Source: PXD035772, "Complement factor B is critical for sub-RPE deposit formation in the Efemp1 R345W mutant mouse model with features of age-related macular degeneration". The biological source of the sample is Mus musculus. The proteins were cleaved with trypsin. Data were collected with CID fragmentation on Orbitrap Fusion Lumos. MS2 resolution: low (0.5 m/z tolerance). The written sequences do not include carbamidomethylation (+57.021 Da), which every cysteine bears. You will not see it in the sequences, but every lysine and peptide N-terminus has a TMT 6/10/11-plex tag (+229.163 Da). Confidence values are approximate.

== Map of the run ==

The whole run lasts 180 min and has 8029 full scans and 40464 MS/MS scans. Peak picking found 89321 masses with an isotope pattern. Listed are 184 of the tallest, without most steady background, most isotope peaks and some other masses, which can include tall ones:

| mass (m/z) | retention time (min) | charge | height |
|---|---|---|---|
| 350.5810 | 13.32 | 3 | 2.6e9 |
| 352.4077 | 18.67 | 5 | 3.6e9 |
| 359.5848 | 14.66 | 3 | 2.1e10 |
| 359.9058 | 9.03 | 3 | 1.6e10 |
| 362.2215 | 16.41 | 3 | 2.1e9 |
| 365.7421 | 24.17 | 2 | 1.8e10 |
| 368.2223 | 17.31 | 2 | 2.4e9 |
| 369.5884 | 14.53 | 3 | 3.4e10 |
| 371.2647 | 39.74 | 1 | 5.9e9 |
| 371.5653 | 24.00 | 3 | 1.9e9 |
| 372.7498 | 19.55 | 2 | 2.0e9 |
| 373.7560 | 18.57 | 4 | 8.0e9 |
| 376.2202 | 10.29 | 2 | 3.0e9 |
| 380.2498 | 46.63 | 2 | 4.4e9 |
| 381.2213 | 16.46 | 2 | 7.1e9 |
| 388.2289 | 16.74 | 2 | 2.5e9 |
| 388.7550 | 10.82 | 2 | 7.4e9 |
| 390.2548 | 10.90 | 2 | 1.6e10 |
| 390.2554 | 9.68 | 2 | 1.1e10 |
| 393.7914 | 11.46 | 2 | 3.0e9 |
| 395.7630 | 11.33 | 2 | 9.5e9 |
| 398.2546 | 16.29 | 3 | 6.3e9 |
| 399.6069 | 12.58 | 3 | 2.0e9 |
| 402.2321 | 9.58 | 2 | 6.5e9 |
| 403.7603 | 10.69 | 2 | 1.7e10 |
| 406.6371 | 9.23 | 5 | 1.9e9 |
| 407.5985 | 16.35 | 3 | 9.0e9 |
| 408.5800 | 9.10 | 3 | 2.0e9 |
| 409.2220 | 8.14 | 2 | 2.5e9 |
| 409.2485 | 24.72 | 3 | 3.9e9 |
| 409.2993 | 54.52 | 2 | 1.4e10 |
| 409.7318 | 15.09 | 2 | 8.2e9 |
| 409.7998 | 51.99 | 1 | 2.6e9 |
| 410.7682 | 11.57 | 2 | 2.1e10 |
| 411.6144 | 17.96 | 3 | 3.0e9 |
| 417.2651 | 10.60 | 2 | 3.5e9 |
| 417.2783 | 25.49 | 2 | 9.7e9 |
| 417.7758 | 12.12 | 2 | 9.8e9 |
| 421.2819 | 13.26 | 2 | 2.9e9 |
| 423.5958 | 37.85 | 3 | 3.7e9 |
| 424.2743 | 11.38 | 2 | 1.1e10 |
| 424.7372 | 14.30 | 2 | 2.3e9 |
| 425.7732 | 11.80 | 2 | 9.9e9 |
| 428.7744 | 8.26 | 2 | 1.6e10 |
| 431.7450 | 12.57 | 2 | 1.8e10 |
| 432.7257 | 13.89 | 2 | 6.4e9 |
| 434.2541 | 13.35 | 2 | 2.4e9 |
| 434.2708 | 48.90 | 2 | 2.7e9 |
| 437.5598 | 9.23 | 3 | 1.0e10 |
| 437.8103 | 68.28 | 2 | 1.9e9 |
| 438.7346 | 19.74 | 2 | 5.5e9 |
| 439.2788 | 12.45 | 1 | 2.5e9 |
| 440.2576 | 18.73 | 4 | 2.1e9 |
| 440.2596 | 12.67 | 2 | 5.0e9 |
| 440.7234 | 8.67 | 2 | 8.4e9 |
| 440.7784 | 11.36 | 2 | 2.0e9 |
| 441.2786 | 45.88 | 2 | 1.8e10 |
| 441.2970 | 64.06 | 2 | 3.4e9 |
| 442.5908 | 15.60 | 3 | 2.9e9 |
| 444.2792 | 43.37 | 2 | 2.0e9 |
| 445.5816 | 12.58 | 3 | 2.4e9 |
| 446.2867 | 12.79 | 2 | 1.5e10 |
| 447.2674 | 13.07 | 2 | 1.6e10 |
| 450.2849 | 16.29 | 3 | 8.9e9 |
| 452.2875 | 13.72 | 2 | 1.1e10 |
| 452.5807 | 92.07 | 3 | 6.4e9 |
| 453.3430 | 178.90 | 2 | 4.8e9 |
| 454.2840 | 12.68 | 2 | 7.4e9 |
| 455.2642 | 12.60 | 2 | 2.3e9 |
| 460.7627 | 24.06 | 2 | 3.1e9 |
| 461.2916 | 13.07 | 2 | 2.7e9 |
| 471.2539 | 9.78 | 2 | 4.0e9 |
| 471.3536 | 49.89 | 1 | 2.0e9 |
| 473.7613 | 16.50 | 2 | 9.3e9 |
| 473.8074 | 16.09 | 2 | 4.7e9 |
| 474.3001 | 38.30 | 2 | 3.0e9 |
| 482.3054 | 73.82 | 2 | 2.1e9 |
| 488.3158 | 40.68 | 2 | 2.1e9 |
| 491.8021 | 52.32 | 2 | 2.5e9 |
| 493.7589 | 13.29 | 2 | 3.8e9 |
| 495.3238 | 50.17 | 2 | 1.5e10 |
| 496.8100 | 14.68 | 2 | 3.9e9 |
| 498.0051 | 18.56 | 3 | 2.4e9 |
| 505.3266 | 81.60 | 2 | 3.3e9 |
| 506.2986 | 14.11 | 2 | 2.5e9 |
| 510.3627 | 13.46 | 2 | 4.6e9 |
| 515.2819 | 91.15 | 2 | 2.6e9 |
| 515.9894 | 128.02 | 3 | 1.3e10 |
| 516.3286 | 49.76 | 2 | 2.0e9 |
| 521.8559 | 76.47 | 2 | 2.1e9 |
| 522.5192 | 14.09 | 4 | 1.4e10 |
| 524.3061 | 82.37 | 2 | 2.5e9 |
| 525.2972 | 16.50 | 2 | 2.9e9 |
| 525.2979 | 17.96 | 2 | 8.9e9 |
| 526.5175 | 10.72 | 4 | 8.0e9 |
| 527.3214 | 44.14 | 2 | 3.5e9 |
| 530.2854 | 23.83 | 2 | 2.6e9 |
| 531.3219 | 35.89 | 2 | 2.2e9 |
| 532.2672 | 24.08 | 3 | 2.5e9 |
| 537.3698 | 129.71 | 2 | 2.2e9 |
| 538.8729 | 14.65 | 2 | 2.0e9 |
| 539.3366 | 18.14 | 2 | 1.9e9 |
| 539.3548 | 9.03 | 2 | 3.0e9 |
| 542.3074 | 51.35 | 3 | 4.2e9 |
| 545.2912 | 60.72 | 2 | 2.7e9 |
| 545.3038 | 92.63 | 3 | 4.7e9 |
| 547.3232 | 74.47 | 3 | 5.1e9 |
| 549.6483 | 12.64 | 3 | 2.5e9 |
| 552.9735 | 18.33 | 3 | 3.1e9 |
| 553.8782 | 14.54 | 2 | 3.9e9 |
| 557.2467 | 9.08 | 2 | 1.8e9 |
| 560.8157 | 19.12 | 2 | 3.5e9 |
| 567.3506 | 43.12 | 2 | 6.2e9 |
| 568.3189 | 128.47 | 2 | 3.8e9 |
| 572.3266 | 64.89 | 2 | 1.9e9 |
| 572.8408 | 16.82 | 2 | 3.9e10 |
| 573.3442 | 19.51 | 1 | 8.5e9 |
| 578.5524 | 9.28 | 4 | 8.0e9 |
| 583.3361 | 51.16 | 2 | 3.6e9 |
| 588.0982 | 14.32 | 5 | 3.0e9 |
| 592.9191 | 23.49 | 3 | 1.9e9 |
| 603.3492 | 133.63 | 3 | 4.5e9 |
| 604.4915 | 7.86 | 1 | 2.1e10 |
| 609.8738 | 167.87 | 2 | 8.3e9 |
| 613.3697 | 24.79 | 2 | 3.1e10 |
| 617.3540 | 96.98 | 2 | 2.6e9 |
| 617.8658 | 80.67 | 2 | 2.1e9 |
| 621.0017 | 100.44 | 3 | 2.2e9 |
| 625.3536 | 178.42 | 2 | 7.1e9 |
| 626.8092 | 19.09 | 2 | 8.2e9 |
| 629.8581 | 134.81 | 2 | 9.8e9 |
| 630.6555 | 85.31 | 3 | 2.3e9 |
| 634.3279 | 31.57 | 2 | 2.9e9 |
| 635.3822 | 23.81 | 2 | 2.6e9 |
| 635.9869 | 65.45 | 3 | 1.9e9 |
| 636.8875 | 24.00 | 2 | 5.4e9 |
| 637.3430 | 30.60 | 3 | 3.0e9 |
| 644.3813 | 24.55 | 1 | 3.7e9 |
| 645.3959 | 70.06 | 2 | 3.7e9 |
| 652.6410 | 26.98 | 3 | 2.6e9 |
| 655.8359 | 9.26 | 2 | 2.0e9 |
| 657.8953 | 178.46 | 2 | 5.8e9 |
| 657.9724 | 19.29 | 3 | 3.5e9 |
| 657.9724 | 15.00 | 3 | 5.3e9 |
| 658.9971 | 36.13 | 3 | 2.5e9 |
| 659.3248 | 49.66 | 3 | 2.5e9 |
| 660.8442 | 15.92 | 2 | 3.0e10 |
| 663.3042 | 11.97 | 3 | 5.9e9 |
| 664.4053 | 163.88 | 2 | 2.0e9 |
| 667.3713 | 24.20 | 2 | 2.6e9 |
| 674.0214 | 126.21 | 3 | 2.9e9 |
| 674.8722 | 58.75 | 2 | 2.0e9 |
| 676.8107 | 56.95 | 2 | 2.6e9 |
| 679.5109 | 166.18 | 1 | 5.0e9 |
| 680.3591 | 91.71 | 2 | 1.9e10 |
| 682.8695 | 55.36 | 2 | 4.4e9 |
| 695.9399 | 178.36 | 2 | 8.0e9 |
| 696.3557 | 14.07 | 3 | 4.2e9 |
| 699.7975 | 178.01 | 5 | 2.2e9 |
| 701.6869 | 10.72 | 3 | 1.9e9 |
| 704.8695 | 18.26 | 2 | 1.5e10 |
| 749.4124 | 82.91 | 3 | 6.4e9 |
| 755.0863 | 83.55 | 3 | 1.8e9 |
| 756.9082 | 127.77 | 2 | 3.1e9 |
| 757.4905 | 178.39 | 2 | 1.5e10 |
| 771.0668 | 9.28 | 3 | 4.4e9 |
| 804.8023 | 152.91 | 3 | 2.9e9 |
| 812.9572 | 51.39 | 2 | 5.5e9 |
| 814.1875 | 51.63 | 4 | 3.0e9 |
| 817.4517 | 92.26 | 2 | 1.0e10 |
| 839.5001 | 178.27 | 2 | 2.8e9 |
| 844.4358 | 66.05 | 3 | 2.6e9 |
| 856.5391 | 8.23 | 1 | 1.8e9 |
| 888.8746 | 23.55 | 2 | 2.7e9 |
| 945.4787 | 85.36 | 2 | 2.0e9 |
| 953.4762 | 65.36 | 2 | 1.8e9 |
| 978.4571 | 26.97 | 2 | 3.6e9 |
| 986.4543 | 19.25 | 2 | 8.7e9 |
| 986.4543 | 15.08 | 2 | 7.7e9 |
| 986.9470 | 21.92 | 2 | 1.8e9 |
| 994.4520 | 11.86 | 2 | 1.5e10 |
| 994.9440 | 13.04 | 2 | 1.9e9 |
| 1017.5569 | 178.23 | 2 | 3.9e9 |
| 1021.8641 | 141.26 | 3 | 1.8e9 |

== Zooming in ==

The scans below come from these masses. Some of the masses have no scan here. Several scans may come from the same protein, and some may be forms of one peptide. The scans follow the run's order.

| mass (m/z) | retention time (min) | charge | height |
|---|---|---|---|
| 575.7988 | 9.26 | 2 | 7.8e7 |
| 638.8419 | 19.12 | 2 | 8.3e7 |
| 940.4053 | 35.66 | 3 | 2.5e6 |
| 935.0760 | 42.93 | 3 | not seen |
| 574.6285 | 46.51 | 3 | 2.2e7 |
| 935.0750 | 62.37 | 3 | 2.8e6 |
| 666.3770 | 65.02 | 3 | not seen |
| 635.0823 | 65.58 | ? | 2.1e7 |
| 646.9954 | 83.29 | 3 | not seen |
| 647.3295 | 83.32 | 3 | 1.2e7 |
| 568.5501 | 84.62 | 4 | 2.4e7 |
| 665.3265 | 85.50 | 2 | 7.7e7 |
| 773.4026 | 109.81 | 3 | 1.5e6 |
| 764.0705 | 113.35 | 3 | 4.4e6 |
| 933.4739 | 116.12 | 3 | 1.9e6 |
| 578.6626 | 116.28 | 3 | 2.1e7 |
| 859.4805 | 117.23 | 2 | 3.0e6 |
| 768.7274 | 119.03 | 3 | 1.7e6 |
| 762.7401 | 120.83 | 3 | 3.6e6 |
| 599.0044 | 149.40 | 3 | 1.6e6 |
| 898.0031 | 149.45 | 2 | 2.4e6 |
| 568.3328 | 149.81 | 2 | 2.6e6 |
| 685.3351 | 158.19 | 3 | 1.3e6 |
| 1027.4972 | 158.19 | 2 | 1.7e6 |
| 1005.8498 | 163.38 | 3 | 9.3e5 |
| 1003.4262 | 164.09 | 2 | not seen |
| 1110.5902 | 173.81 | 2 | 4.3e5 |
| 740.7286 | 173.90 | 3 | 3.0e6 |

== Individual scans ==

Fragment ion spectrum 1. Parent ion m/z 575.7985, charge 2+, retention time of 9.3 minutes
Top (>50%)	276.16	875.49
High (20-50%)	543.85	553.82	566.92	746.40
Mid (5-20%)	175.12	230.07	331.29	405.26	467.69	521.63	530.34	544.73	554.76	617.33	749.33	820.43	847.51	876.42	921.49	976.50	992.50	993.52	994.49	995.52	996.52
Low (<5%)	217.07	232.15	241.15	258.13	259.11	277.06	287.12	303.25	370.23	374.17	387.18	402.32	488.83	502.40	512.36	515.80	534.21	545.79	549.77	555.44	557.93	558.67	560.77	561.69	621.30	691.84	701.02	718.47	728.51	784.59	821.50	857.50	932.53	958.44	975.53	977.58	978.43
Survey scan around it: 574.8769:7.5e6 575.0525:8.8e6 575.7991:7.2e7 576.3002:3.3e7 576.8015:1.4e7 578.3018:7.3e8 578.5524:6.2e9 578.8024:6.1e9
Peak annotations:
y1 +R 175.12
y2 +T 276.16
y3 +E 405.26
y5 +SE 621.30
y6 +Q 749.33
y7 +A 820.43
b1 +T 331.29
b2 +A 402.32
b3 +Q 530.34
b4 +S 617.33
b5 +E 746.40
b6 +E 875.49
b7 +T 976.50
y2-H2O 258.13
y3-H2O 387.18
b3-H2O 512.36
b5-H2O 728.51
b6-H2O 857.50
b7-H2O 958.44
a1 303.25
a5 718.47
a6 847.51
parent-H2O^2 566.92
y7+i 821.50
b6+i 876.42
b7+i 977.58
Peptide matches:
  TAQSEETR	very high, 99%

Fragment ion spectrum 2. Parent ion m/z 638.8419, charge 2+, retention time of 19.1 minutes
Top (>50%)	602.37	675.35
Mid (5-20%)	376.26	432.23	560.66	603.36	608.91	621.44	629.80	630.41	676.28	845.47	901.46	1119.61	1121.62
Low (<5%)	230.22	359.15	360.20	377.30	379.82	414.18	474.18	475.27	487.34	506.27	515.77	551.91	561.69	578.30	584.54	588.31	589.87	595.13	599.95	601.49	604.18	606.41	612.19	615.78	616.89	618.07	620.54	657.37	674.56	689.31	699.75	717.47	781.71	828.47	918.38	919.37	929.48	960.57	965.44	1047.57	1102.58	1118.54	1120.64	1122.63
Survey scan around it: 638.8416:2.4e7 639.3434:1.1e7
Peak annotations:
y1 +K 376.26
y3 +PE 602.37
y5 +QD 845.47
b2 +SD 432.23
b4 +QD 675.35
b6 +PE 901.46
b4-H2O 657.37
parent-H2O^2 629.80
y1+i 377.30
y3+i 603.36
b4+i 676.28
Peptide matches:
  SDQDPEK	high, 90%

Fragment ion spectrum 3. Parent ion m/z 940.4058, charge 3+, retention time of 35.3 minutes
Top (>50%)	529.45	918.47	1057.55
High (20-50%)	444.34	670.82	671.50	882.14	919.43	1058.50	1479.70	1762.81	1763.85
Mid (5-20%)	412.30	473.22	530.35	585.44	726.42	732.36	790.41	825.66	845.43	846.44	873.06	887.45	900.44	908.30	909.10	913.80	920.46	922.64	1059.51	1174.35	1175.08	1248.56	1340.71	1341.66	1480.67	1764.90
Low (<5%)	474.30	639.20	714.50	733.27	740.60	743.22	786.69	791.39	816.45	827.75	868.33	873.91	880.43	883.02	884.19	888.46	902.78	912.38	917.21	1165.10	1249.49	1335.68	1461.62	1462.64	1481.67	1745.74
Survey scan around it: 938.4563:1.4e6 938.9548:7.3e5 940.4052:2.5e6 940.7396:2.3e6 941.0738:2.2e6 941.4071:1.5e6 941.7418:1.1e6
Peak annotations:
y4 473.22
y7 +P[+15.9949]GM[+15.9949] 790.41
y8 +P 887.45
y8^2 444.34
y10 +P[+15.9949]G 1057.55
y10^2 529.45
y13 +P[+15.9949]GL 1340.71
y13^2 670.82
y16^2 +SGS 786.69
b5 732.36
b7 +GE 918.47
b10 +P[+15.9949]GC 1248.56
b11 +S 1335.68
b13 +GS 1479.70
b13^2 740.60
b15^2 +P[+15.9949]G 825.66
b16 +L 1762.81
b16^2 882.14
b22^2 1174.35
b4-H2O 585.44
b7-H2O 900.44
b13-H2O 1461.62
b13-NH3 1462.64
b15-H2O^2 816.45
b16-NH3 1745.74
b16-H2O^2 873.06
b22-H2O^2 1165.10
y4+i 474.30
b5+i 733.27
y7+i 791.39
y8+i 888.46
b7+i 919.43
y10+i 1058.50
b10+i 1249.49
y13+i 1341.66
b13+i 1480.67
b16+i 1763.85
Peptide matches:
  GDNSEGEP[+15.9949]GCSGSP[+15.9949]GLP[+15.9949]GPP[+15.9949]GM[+15.9949]P[+15.9949]GQR	very low, 35%

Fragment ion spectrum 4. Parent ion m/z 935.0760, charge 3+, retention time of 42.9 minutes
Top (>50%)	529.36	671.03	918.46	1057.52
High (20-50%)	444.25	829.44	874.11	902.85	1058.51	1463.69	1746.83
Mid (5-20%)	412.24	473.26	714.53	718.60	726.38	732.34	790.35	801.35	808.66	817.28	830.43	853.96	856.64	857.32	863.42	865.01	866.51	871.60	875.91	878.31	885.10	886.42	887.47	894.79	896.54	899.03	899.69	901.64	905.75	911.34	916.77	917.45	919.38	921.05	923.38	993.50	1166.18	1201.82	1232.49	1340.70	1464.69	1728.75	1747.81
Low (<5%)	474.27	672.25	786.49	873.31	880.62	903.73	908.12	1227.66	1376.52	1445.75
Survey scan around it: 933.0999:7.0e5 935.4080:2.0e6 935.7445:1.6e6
Peak annotations:
y4 473.26
y7 +P[+15.9949]GM[+15.9949] 790.35
y8 +P 887.47
y8^2 444.25
y10 +P[+15.9949]G 1057.52
y10^2 529.36
y12 +GL 1227.66
y13 +P[+15.9949] 1340.70
y13^2 671.03
y14^2 +S 714.53
y16^2 +SG 786.49
y17^2 +C 866.51
y18^2 +G 894.79
y24^2 1201.82
b5 732.34
b7 +GE 918.46
b10 +PGC 1232.49
b12 +SG 1376.52
b13 +S 1463.69
b16 +P[+15.9949]GL 1746.83
b16^2 874.11
b22^2 1166.18
y17-H2O^2 857.32
b16-H2O 1728.75
b16-H2O^2 865.01
y4+i 474.27
b7+i 919.38
y10+i 1058.51
b13+i 1464.69
b16+i 1747.81
Peptide matches:
  GDNSEGEPGCSGSP[+15.9949]GLP[+15.9949]GPP[+15.9949]GM[+15.9949]P[+15.9949]GQR	moderate, 70%

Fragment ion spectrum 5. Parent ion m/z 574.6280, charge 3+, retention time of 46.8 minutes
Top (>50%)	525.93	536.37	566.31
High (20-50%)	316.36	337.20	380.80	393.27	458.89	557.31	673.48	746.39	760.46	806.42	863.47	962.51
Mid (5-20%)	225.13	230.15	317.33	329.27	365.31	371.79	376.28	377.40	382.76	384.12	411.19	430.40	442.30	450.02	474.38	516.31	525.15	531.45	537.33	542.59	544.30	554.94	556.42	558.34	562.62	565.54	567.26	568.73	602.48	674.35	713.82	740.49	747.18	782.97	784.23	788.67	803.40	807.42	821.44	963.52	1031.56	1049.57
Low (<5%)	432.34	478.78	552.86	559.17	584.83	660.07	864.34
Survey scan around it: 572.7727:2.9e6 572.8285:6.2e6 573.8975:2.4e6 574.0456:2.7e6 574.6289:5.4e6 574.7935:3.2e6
Peak annotations:
y1 +K 376.28
y2 +C 536.37
y3 +H 673.48
y4 +S 760.46
y4^2 380.80
y6^2 +GV 458.89
b3 +SLT 531.45
b5 +CD 806.42
b6 +G 863.47
b6^2 432.34
b7 +V 962.51
b8 +S 1049.57
b9-H2O^2 584.83
y5^2 or b2 430.40
y7^2 or b8-H2O^2 516.31
parent-H2O^3 568.73
y1+i 377.40
y2+i 537.33
y3+i 674.35
b5+i 807.42
b6+i 864.34
b7+i 963.52
Peptide matches:
  SLTCDGVSHCK	very high, 99%

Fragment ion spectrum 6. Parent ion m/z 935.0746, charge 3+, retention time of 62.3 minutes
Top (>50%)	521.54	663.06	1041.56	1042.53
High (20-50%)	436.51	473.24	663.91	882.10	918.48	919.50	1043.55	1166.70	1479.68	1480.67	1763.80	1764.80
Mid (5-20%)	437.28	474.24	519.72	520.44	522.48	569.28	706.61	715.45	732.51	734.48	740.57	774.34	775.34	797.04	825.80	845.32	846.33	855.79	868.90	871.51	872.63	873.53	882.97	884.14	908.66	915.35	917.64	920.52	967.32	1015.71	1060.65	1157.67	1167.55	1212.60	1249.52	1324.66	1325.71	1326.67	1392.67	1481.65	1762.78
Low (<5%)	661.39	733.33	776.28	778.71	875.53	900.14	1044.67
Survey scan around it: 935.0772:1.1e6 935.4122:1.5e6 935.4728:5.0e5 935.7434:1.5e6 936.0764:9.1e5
Peak annotations:
y4 473.24
y6 +GM 661.39
y7 +P[+15.9949] 774.34
y8 +P 871.51
y8^2 436.51
y10 +P[+15.9949]G 1041.56
y10^2 521.54
y13 +P[+15.9949]GL 1324.66
y13^2 663.06
y14^2 +S 706.61
y16^2 +SG 778.71
b5 732.51
b7 +GE 918.48
b12 1392.67
b13 +S 1479.68
b13^2 740.57
b14^2 +P[+15.9949] 797.04
b15^2 +G 825.80
b16 +L 1762.78
b16^2 882.10
b19^2 +P[+15.9949]GP 1015.71
b5-NH3 715.45
y4+i 474.24
b5+i 733.33
y8+i 872.63
b7+i 919.50
Peptide matches:
  GDNSEGEP[+15.9949]GCSGSP[+15.9949]GLP[+15.9949]GPP[+15.9949]GMP[+15.9949]GQR	very low, 35%

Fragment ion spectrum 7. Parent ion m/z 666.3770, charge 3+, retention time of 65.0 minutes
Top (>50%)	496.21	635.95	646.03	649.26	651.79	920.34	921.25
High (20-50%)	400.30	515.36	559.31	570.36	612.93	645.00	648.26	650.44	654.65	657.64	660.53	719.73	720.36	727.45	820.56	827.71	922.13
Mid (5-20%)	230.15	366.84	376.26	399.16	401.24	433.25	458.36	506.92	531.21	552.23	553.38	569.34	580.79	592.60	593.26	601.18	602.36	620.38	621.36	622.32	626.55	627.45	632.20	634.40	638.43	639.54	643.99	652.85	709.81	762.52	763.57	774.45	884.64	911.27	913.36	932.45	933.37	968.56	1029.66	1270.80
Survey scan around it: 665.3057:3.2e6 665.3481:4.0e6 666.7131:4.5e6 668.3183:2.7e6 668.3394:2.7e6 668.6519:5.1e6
Peak annotations:
y1 +K 376.26
y6 932.45
y7 +P 1029.66
y10 +PGS 1270.80
y10^2 635.95
y12^2 +PA 720.36
y15^2 +GGT 827.71
y15^3 552.23
b3 +NGG 458.36
b4 +T 559.31
b6 +PA 727.45
b9 +PGS 968.56
b5-H2O 638.43
y2-NH3 or y7^2 515.36
parent-H2O^3 660.53
Peptide matches:
  NGGTPAPGSPAESLRK	very high, 99%

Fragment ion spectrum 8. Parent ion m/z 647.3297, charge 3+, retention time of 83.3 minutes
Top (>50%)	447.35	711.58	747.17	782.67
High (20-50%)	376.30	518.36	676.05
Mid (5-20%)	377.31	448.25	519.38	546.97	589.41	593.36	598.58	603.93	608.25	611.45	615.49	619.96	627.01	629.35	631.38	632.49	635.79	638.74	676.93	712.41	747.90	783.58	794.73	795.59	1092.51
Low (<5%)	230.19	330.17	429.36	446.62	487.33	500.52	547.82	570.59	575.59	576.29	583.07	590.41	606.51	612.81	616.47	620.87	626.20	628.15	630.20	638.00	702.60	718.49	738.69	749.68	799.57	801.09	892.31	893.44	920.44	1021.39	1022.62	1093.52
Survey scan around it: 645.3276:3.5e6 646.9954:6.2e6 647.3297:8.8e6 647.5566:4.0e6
Peak annotations:
y1 +K 376.30
y2 +A 447.35
y3 +A 518.36
y4 +A 589.41
y5 +E 718.49
b3 +SAV 487.33
b6 +EEM[+15.9949] 892.31
b7 +E 1021.39
b8 +A 1092.51
b8^2 546.97
b9^2 +E 611.45
b10^2 +E 676.05
b11^2 +A 711.58
b12^2 +A 747.17
b13^2 +A 782.67
y2-H2O 429.36
y1+i 377.31
y2+i 448.25
y3+i 519.38
y4+i 590.41
b6+i 893.44
b8+i 1093.52
Peptide matches:
  SAVEEM[+15.9949]EAEEAAAK with an M+1 precursor	very high, 99%

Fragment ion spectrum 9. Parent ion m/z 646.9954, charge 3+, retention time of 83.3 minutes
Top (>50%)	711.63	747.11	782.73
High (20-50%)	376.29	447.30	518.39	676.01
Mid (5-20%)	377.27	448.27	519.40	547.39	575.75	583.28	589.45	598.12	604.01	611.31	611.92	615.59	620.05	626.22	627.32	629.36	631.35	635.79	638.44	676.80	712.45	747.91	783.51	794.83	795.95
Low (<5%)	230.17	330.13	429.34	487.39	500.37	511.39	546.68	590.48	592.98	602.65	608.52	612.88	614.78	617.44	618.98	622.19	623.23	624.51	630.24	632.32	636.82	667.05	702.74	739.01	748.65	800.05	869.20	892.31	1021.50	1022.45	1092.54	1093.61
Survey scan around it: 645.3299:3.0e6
Peak annotations:
y1 +K 376.29
y2 +A 447.30
y3 +A 518.39
y4 +A 589.45
b3 +SAV 487.39
b6 +EEM[+15.9949] 892.31
b7 +E 1021.50
b7^2 511.39
b8 +A 1092.54
b9^2 +E 611.31
b10^2 +E 676.01
b11^2 +A 711.63
b12^2 +A 747.11
b13^2 +A 782.73
y2-H2O 429.34
y3-H2O 500.37
y1+i 377.27
y2+i 448.27
y3+i 519.40
y4+i 590.48
b7+i 1022.45
b8+i 1093.61
Peptide matches:
  SAVEEM[+15.9949]EAEEAAAK	high, 90%

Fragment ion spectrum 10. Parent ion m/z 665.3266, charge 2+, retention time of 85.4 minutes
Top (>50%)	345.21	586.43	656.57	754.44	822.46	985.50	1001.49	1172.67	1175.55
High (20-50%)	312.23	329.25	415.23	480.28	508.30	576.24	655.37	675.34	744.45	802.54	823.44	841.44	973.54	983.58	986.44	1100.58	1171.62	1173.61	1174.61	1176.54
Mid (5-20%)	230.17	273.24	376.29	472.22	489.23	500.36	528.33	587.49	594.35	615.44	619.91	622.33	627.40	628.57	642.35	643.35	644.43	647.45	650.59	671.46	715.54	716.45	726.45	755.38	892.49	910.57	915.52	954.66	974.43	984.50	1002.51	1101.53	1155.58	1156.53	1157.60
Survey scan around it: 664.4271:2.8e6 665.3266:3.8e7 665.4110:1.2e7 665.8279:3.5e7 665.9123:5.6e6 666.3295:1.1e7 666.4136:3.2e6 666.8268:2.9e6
Peak annotations:
y3 +PGR 329.25
y4 +C 489.23
y5 +S 576.24
y6 +V 675.34
y7 +F 822.46
y8 +Y 985.50
b1 +D 345.21
b2 +Y 508.30
b3 +F 655.37
b4 +V 754.44
b5 +S 841.44
b6 +C 1001.49
b8 +PG 1155.58
y3-NH3 312.23
y4-NH3 472.22
a2 480.28
a3 627.40
a4 726.45
a6 973.54
parent-H2O^2 656.57
b4+i 755.38
y8+i 986.44
b6+i 1002.51
b8+i 1156.53
Peptide matches:
  DYFVSCPGR	very high, 99%

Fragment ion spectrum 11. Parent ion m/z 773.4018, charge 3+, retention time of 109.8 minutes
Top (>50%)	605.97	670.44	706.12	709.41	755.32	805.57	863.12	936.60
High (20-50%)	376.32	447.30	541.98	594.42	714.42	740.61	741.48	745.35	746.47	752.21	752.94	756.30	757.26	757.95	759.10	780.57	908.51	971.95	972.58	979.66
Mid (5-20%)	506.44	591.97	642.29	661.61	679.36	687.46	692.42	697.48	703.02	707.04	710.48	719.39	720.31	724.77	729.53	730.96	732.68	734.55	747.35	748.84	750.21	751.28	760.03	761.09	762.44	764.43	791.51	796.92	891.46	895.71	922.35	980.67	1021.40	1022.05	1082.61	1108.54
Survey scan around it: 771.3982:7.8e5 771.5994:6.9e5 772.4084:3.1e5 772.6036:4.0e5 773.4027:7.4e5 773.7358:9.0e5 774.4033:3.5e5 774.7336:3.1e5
Peak annotations:
y1 +K 376.32
y2 +A 447.30
y3 +F 594.42
y4 +D 709.41
y5 +A 780.57
y6 +Q 908.51
y7 +A 979.66
y8 +E 1108.54
b5 679.36
b7^2 +W[+31.9898]N 506.44
b8 +A 1082.61
b8^2 541.98
b9^2 +Q 605.97
b10^2 +E 670.44
b11^2 +A 706.12
b13^2 +QA 805.57
b14^2 +D 863.12
b15^2 +F 936.60
b16^2 +A 971.95
y4-NH3 692.42
y5-H2O 762.44
b12-H2O^2 761.09
y4+i 710.48
y7+i 980.67
Peptide matches:
  AHAAVW[+31.9898]NAQEAQADFAK	high, 85%

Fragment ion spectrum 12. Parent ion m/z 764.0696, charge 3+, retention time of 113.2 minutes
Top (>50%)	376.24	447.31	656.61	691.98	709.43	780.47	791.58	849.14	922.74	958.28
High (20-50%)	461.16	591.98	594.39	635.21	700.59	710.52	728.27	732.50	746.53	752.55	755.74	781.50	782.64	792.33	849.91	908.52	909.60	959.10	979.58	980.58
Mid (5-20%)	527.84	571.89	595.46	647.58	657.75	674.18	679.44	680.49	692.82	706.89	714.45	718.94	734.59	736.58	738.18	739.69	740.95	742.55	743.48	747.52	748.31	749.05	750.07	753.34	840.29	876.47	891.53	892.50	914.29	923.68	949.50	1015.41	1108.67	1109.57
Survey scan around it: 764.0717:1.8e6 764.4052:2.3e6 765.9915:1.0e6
Against scan 11, this peptide measures about 28.00 Da lighter. Shared peaks include that scan's y1, y2, y3, y4, y5, y6, y7 and y8. Moved by the same mass, divided by the ion's charge: that scan's b8^2 to 527.84, b9^2 to 591.98, b10^2 to 656.61, b11^2 to 691.98, b13^2 to 791.58.
Peak annotations:
y1 +K 376.24
y2 +A 447.31
y3 +F 594.39
y4 +D 709.43
y5 +A 780.47
y6 +Q 908.52
y7 +A 979.58
y8 +E 1108.67
b5 679.44
b8^2 +W[+3.9949]NA 527.84
b9^2 +Q 591.98
b10^2 +E 656.61
b11^2 +A 691.98
b13^2 +QA 791.58
b14^2 +D 849.14
b15^2 +F 922.74
b16^2 +A 958.28
y14^2 or y6-NH3 891.53
y3+i 595.46
y4+i 710.52
y5+i 781.50
y6+i 909.60
y7+i 980.58
y8+i 1109.57
Peptide matches:
  AHAAVW[+3.9949]NAQEAQADFAK	high, 85%

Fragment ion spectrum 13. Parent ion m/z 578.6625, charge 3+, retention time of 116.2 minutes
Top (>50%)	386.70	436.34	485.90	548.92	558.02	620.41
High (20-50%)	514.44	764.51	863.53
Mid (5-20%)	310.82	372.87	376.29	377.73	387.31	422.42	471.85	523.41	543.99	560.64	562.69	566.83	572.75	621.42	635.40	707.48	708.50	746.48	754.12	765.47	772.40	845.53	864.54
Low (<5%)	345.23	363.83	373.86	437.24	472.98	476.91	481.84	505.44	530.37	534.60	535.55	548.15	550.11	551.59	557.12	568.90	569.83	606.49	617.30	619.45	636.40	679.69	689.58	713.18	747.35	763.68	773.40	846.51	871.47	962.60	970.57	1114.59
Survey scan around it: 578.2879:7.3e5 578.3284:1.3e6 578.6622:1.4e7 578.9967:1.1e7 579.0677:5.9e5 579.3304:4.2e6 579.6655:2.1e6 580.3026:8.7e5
Peak annotations:
y1 +K 376.29
y2 +F 523.41
y3 +P 620.41
y3^2 310.82
y4 +S 707.48
y5 +G 764.51
y6 +V 863.53
y7 +V 962.60
y7^2 481.84
b4 635.40
b5 +H 772.40
b5^2 386.70
b6 +V 871.47
b6^2 436.34
b7 +V 970.57
b7^2 485.90
b8^2 +G 514.44
b9 +S 1114.59
b9^2 558.02
y5-H2O 746.48
y6-H2O 845.53
b3-H2O 530.37
b5-H2O^2 377.73
b9-H2O^2 548.92
y3+i 621.42
b4+i 636.40
y4+i 708.50
y5-H2O+i 747.35
y5+i 765.47
b5+i 773.40
y6+i 864.54
Peptide matches:
  FNGSHVVGSPFK	very high, 99%

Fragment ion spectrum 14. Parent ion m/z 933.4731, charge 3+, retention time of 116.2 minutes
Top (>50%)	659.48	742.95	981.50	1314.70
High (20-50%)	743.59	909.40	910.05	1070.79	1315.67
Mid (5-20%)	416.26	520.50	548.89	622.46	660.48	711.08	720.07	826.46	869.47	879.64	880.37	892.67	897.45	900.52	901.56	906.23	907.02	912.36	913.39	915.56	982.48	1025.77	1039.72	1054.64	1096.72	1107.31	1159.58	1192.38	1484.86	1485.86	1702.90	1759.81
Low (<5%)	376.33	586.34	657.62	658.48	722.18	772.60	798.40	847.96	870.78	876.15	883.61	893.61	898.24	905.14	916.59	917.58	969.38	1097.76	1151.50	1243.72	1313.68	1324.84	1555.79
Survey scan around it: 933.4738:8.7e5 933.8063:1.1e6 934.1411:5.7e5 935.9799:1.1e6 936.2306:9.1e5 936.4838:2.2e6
Peak annotations:
y1 +K 376.33
y4 +P[+15.9949]GI 659.48
y5 +L 772.60
y8 +PP[+15.9949]G 1039.72
y8^2 520.50
y9 +G 1096.72
y9^2 548.89
y10 +M[+15.9949] 1243.72
y10^2 622.46
y13 +P[+15.9949]GA 1484.86
y16^2 +P[+15.9949]GY 909.40
y20^2 1107.31
y22^2 +P[+15.9949]G 1192.38
b2 +GE 416.26
b4 +P[+15.9949]G 586.34
b8 981.50
b10 +P[+15.9949]G 1151.50
b14 1555.79
b15 +M[+15.9949] 1702.90
b16 +G 1759.81
b16^2 880.37
b20^2 1070.79
y13^2 or b13^2 742.95
b11 or y11 1314.70
y4+i 660.48
b8+i 982.48
y9+i 1097.76
y13+i 1485.86
Peptide matches:
  GEP[+15.9949]GPP[+15.9949]GQP[+15.9949]GYP[+15.9949]GAM[+15.9949]GPP[+15.9949]GLP[+15.9949]GIK	moderate, 65%

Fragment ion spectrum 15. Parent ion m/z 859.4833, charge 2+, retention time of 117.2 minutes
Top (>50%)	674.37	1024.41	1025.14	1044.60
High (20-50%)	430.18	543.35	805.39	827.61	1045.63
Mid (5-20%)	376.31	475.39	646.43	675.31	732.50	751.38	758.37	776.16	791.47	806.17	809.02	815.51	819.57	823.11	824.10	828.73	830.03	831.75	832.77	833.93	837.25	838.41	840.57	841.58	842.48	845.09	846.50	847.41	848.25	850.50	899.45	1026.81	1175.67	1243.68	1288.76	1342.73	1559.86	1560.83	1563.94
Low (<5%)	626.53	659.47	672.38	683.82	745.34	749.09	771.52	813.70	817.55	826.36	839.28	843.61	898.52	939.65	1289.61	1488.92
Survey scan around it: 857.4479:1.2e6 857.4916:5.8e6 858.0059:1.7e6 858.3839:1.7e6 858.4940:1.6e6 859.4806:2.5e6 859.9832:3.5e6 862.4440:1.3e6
Peak annotations:
y1 +K 376.31
y2 +V 475.39
y5 +GAE 732.50
y6 +S 819.57
y9 +PGA 1044.60
y10 +M 1175.67
y11 +L 1288.76
b2 +AE 430.18
b3 +L 543.35
b4 +M 674.37
b5 +P 771.52
b7 +GA 899.45
b11 1243.68
b12 +V 1342.73
a4 646.43
parent-H2O^2 850.50
y9+i 1045.63
y11+i 1289.61
Peptide matches:
  AELMPGASGAEVK	very high, 99%

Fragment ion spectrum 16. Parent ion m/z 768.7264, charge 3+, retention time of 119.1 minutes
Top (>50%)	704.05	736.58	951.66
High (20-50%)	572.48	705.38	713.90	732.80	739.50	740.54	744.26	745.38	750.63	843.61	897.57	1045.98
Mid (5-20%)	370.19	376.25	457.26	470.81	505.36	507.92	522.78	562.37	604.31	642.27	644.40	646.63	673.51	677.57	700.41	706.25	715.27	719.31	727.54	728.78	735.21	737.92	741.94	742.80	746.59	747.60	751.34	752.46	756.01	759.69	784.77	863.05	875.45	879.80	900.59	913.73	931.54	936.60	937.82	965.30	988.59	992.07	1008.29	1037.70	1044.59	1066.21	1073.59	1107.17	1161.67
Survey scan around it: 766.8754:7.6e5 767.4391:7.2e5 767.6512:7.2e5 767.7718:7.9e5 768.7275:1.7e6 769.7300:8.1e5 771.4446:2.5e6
Peak annotations:
y1 +K 376.25
y2 +E 505.36
y3 +H 642.27
y4 +P 739.50
y6 +SW[+31.9898] 1044.59
y6^2 522.78
b5 644.40
b7 +TW 931.54
b9 +TE 1161.67
b14^2 900.59
b15^2 +E 965.30
Peptide matches:
  SGAQATWTEVSW[+31.9898]PHEK	high, 90%

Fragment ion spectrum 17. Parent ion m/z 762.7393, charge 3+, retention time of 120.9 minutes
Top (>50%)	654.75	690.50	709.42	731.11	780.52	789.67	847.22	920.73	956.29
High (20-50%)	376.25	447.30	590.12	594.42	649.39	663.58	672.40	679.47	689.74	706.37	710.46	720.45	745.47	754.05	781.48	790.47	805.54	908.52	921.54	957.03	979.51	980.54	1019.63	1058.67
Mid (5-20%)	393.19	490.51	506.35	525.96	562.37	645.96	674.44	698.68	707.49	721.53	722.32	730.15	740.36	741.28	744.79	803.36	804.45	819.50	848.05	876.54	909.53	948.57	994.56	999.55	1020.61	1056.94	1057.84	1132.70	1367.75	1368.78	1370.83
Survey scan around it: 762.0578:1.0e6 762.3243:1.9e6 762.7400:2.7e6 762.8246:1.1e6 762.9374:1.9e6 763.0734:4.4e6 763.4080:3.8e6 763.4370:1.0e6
Compared with scan 12, this peptide measures about 3.99 Da lighter. The peaks in common include that scan's b5, y1, y2, y3, y4, y5 and y6. Shifted by that mass, divided by the ion's charge: that scan's b8^2 to 525.96, b9^2 to 590.12, b11^2 to 689.74, b13^2 to 789.67, b14^2 to 847.22.
Peak annotations:
y1 +K 376.25
y2 +A 447.30
y3 +F 594.42
y4 +D 709.42
y5 +A 780.52
y6 +Q 908.52
b5 679.47
b8^2 +WNA 525.96
b9^2 +Q 590.12
b11^2 +EA 689.74
b12^2 +Q 754.05
b13^2 +A 789.67
b14^2 +D 847.22
b15^2 +F 920.73
b16^2 +A 956.29
b4-H2O 562.37
b7^2 or y7^2 490.51
y10^2 or b10^2 654.75
y7 or b7 979.51
y4+i 710.46
y5+i 781.48
Peptide matches:
  AHAAVWNAQEAQADFAK	very high, 99%

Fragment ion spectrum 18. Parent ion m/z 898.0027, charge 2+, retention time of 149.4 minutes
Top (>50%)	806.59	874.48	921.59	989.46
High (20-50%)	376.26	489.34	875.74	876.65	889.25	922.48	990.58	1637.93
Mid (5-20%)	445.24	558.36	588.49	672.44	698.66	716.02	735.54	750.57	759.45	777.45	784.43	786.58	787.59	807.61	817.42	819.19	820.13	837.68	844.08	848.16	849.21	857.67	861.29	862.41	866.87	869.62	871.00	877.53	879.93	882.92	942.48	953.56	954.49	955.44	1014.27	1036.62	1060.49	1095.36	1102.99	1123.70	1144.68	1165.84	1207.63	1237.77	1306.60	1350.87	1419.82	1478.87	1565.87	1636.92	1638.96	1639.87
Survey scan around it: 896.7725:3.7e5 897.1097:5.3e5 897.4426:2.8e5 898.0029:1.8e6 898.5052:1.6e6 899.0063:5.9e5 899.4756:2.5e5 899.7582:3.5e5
Peak annotations:
y1 +K 376.26
y2 +L 489.34
y3 +V 588.49
y4 +F 735.54
y5 +A 806.59
y6 +D 921.59
y7 +N[+0.9840] 1036.62
y8 +S 1123.70
y9 +N 1237.77
y10 +L 1350.87
y12 +GA 1478.87
b3 +SGA 445.24
b4 +L 558.36
b5 +N 672.44
b6 +S 759.45
b7 +N[+0.9840] 874.48
b8 +D 989.46
b9 +A 1060.49
b10 +F 1207.63
b11 +V 1306.60
b12 +L 1419.82
parent-H2O^2 889.25
y5+i 807.61
y6+i 922.48
b8+i 990.58
Peptide matches:
  SGALNSN[+0.9840]DAFVLK	very high, 99%

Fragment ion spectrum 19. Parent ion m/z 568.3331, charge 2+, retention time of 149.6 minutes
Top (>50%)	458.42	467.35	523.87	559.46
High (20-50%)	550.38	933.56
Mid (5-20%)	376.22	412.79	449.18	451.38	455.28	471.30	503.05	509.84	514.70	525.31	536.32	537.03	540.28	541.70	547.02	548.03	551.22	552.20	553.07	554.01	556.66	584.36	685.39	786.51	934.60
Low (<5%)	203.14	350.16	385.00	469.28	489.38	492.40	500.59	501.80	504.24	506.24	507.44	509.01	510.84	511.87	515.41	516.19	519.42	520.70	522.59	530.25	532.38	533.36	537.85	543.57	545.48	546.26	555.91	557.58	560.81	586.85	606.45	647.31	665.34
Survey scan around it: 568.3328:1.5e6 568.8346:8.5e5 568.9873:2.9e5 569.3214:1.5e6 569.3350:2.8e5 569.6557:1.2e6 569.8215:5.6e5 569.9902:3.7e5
Peak annotations:
y2 +LA 203.14
y3 +M[+15.9949] 350.16
y4 +T 451.38
y5 +T 552.20
y6 +L 665.34
b3 +GAI 471.30
b4 +L 584.36
b5 +T 685.39
b6 +T 786.51
b7 +M[+15.9949] 933.56
y6-H2O 647.31
parent-H2O^2 559.46
b7+i 934.60
Peptide matches:
  GAILTTM[+15.9949]LA	very high, 99%

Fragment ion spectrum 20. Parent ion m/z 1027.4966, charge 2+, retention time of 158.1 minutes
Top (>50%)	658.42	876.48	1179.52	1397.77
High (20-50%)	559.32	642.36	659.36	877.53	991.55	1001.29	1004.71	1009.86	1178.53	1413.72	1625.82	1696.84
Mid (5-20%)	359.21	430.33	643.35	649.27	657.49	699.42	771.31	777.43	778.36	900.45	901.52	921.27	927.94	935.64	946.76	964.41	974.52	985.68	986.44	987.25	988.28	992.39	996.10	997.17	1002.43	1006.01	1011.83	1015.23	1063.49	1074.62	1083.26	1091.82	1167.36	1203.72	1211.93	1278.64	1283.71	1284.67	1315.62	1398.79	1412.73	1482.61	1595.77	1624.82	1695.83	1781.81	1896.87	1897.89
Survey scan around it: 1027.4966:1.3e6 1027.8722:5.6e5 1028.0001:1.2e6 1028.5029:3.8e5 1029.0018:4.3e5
Peak annotations:
y7 777.43
y8 +V 876.48
y9 +D 991.55
y11 +YE 1283.71
y12 +E 1412.73
y14 +PD 1624.82
y15 +A 1695.83
b1 +E 359.21
b2 +A 430.33
b4 +PD 642.36
b5 +E 771.31
b7 +YE 1063.49
b8 +D 1178.53
y9-NH3 974.52
b4+i 643.35
y9+i 992.39
Peptide matches:
  EAPDEYEDVGFIGEVR	high, 90%

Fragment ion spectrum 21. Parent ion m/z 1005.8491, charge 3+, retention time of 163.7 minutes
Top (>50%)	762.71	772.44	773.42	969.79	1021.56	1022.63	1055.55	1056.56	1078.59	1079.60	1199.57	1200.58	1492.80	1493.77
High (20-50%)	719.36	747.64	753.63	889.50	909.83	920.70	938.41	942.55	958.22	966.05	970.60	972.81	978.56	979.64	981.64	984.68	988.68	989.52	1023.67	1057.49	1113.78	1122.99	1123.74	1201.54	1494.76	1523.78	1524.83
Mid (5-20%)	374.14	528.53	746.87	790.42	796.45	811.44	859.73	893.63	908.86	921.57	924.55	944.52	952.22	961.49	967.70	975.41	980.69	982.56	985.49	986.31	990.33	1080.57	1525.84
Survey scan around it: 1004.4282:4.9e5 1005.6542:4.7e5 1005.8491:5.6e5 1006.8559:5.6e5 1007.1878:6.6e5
Peak annotations:
y7 772.44
y9 +GL 942.55
y10 +P[+15.9949] 1055.55
y10^2 528.53
y12 +GS 1199.57
y16 1523.78
y16^2 762.71
y20^2 969.79
b2 +GS 374.14
b7 811.44
b9 +PI 1021.56
b10 +G 1078.59
b14 1492.80
b14^2 746.87
b17^2 +PGA 859.73
b18^2 +V 908.86
b23^2 1122.99
y9-H2O 924.55
y16-H2O^2 753.63
b23-H2O^2 1113.78
y7+i 773.42
b9+i 1022.63
y10+i 1056.56
Peptide matches:
  GSP[+15.9949]GPP[+15.9949]GPIGPP[+15.9949]GFPGAVGSP[+15.9949]GLP[+15.9949]GLQGER	very low, 30%

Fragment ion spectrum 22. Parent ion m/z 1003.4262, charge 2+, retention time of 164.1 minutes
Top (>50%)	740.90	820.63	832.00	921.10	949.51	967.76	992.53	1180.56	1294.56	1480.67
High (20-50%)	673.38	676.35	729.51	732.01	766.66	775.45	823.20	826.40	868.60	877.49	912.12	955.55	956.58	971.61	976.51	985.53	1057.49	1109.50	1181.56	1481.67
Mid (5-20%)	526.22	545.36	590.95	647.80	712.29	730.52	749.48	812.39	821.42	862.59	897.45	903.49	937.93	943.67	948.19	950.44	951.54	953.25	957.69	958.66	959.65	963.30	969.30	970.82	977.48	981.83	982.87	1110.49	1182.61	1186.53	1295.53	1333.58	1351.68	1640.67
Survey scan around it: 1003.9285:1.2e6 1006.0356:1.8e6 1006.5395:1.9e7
Peak annotations:
y4 526.22
y6 +GE 712.29
y7 +N 826.40
y8 +A 897.45
y9 +C 1057.49
y10 +E 1186.53
y11 +F 1333.58
b4 673.38
b5 +F 820.63
b6 +E 949.51
b7 +C 1109.50
b8 +A 1180.56
b9 +N 1294.56
b10 +G 1351.68
b11 +E 1480.67
b12 +C 1640.67
b6+i 950.44
b7+i 1110.49
b8+i 1181.56
b9+i 1295.53
b11+i 1481.67
Peptide matches:
  AQDEFECANGECISF	very high, 99%

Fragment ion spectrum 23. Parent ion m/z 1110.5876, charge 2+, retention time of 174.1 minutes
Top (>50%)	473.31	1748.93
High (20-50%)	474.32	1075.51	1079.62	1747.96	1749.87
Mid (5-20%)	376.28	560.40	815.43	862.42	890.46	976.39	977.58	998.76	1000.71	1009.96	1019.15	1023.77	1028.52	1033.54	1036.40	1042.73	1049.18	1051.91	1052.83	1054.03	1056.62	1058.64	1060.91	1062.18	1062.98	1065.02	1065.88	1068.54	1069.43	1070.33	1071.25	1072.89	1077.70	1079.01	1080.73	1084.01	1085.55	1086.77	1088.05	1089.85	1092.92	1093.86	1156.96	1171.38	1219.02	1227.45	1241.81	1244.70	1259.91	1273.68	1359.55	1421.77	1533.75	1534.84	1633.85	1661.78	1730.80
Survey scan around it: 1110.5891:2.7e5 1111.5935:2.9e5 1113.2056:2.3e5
Peak annotations:
y1 +K 376.28
y2 +P 473.31
y9 1244.70
b6 862.42
b7 +N 976.39
b10 +PAE 1273.68
b12 +FI 1533.75
b14 +VD 1747.96
y7-H2O 1058.64
b8-NH3 1056.62
b14-NH3 1730.80
y2+i 474.32
b7+i 977.58
Peptide matches:
  SGCTINNPAEFIVDPK	high, 90%

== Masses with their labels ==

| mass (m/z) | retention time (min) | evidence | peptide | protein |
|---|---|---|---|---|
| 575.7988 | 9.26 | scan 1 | TAQSEETR | Camk2a |
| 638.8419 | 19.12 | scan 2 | SDQDPEK | Tdrd7 |
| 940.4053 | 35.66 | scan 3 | GDNSEGEP[+15.9949]GCSGSP[+15.9949]GLP[+15.9949]GPP[+15.9949]GM[+15.9949]P[+15.9949]GQR (only a guess) | Col16a1, if the peptide is right |
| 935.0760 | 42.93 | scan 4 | GDNSEGEPGCSGSP[+15.9949]GLP[+15.9949]GPP[+15.9949]GM[+15.9949]P[+15.9949]GQR (uncertain) | Col16a1, if the peptide is right |
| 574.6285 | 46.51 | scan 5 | SLTCDGVSHCK | Lrp1 |
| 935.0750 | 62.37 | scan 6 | GDNSEGEP[+15.9949]GCSGSP[+15.9949]GLP[+15.9949]GPP[+15.9949]GMP[+15.9949]GQR (only a guess) | Col16a1, if the peptide is right |
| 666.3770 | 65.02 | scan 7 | NGGTPAPGSPAESLRK | Tdrd7 |
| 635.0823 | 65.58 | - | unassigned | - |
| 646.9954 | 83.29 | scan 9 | SAVEEM[+15.9949]EAEEAAAK | Dkk3 |
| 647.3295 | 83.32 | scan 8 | SAVEEM[+15.9949]EAEEAAAK with an M+1 precursor | Dkk3 |
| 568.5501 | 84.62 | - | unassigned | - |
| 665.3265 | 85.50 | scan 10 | DYFVSCPGR | Hpx |
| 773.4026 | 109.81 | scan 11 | AHAAVW[+31.9898]NAQEAQADFAK | Aip |
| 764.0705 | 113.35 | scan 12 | AHAAVW[+3.9949]NAQEAQADFAK | Aip |
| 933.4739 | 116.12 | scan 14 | GEP[+15.9949]GPP[+15.9949]GQP[+15.9949]GYP[+15.9949]GAM[+15.9949]GPP[+15.9949]GLP[+15.9949]GIK (uncertain) | Col16a1, if the peptide is right |
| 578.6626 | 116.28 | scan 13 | FNGSHVVGSPFK | Flnb |
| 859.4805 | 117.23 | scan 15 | AELMPGASGAEVK | Psmc5 |
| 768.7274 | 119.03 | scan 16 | SGAQATWTEVSW[+31.9898]PHEK | Hpx |
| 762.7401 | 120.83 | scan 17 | AHAAVWNAQEAQADFAK | Aip |
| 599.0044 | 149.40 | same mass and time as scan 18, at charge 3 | SGALNSN[+0.9840]DAFVLK | Gsn |
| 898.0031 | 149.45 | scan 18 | SGALNSN[+0.9840]DAFVLK | Gsn |
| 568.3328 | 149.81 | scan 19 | GAILTTM[+15.9949]LA | Camk2a (or a close relative) |
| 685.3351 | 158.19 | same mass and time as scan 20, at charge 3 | EAPDEYEDVGFIGEVR | Dkk3 |
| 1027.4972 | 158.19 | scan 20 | EAPDEYEDVGFIGEVR | Dkk3 |
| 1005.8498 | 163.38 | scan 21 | GSP[+15.9949]GPP[+15.9949]GPIGPP[+15.9949]GFPGAVGSP[+15.9949]GLP[+15.9949]GLQGER (only a guess) | a variant or close relative of Col16a1, if the peptide is right |
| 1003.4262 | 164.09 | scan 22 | AQDEFECANGECISF | Lrp1 |
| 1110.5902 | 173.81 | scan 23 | SGCTINNPAEFIVDPK | Flnb |
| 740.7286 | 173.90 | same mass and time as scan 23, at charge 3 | SGCTINNPAEFIVDPK | Flnb |

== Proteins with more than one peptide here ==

- Scans 1 and 19: 2 peptides of Calcium/calmodulin-dependent protein kinase type II subunit alpha (Camk2a, P11798). These scans cover residues 301-309 and 446-453 of its 478 residues. 1 of the peptides could also come from a close relative.
- Scans 2 and 7: 2 peptides of Tudor domain-containing protein 7 (Tdrd7, Q8K1H1). These scans cover residues 298-304 and 852-867 of its 1086 residues.
- Scans 5 and 22: 2 peptides of Prolow-density lipoprotein receptor-related protein 1 (Lrp1, Q91ZX7). These scans cover residues 2527-2552 of its 4545 residues.
- Scans 8, 9 and 20: 2 peptides of Dickkopf-related protein 3 (Dkk3, Q9QUN9). These scans cover residues 67-80 and 303-318 of its 349 residues.
- Scans 10 and 16: 2 peptides of Hemopexin (Hpx, Q91X72). These scans cover residues 225-233 and 385-400 of its 460 residues.
- Scans 13 and 23: 2 peptides of Filamin-B (Flnb, Q80X90). These scans cover residues 658-673 and 2361-2372 of its 2602 residues.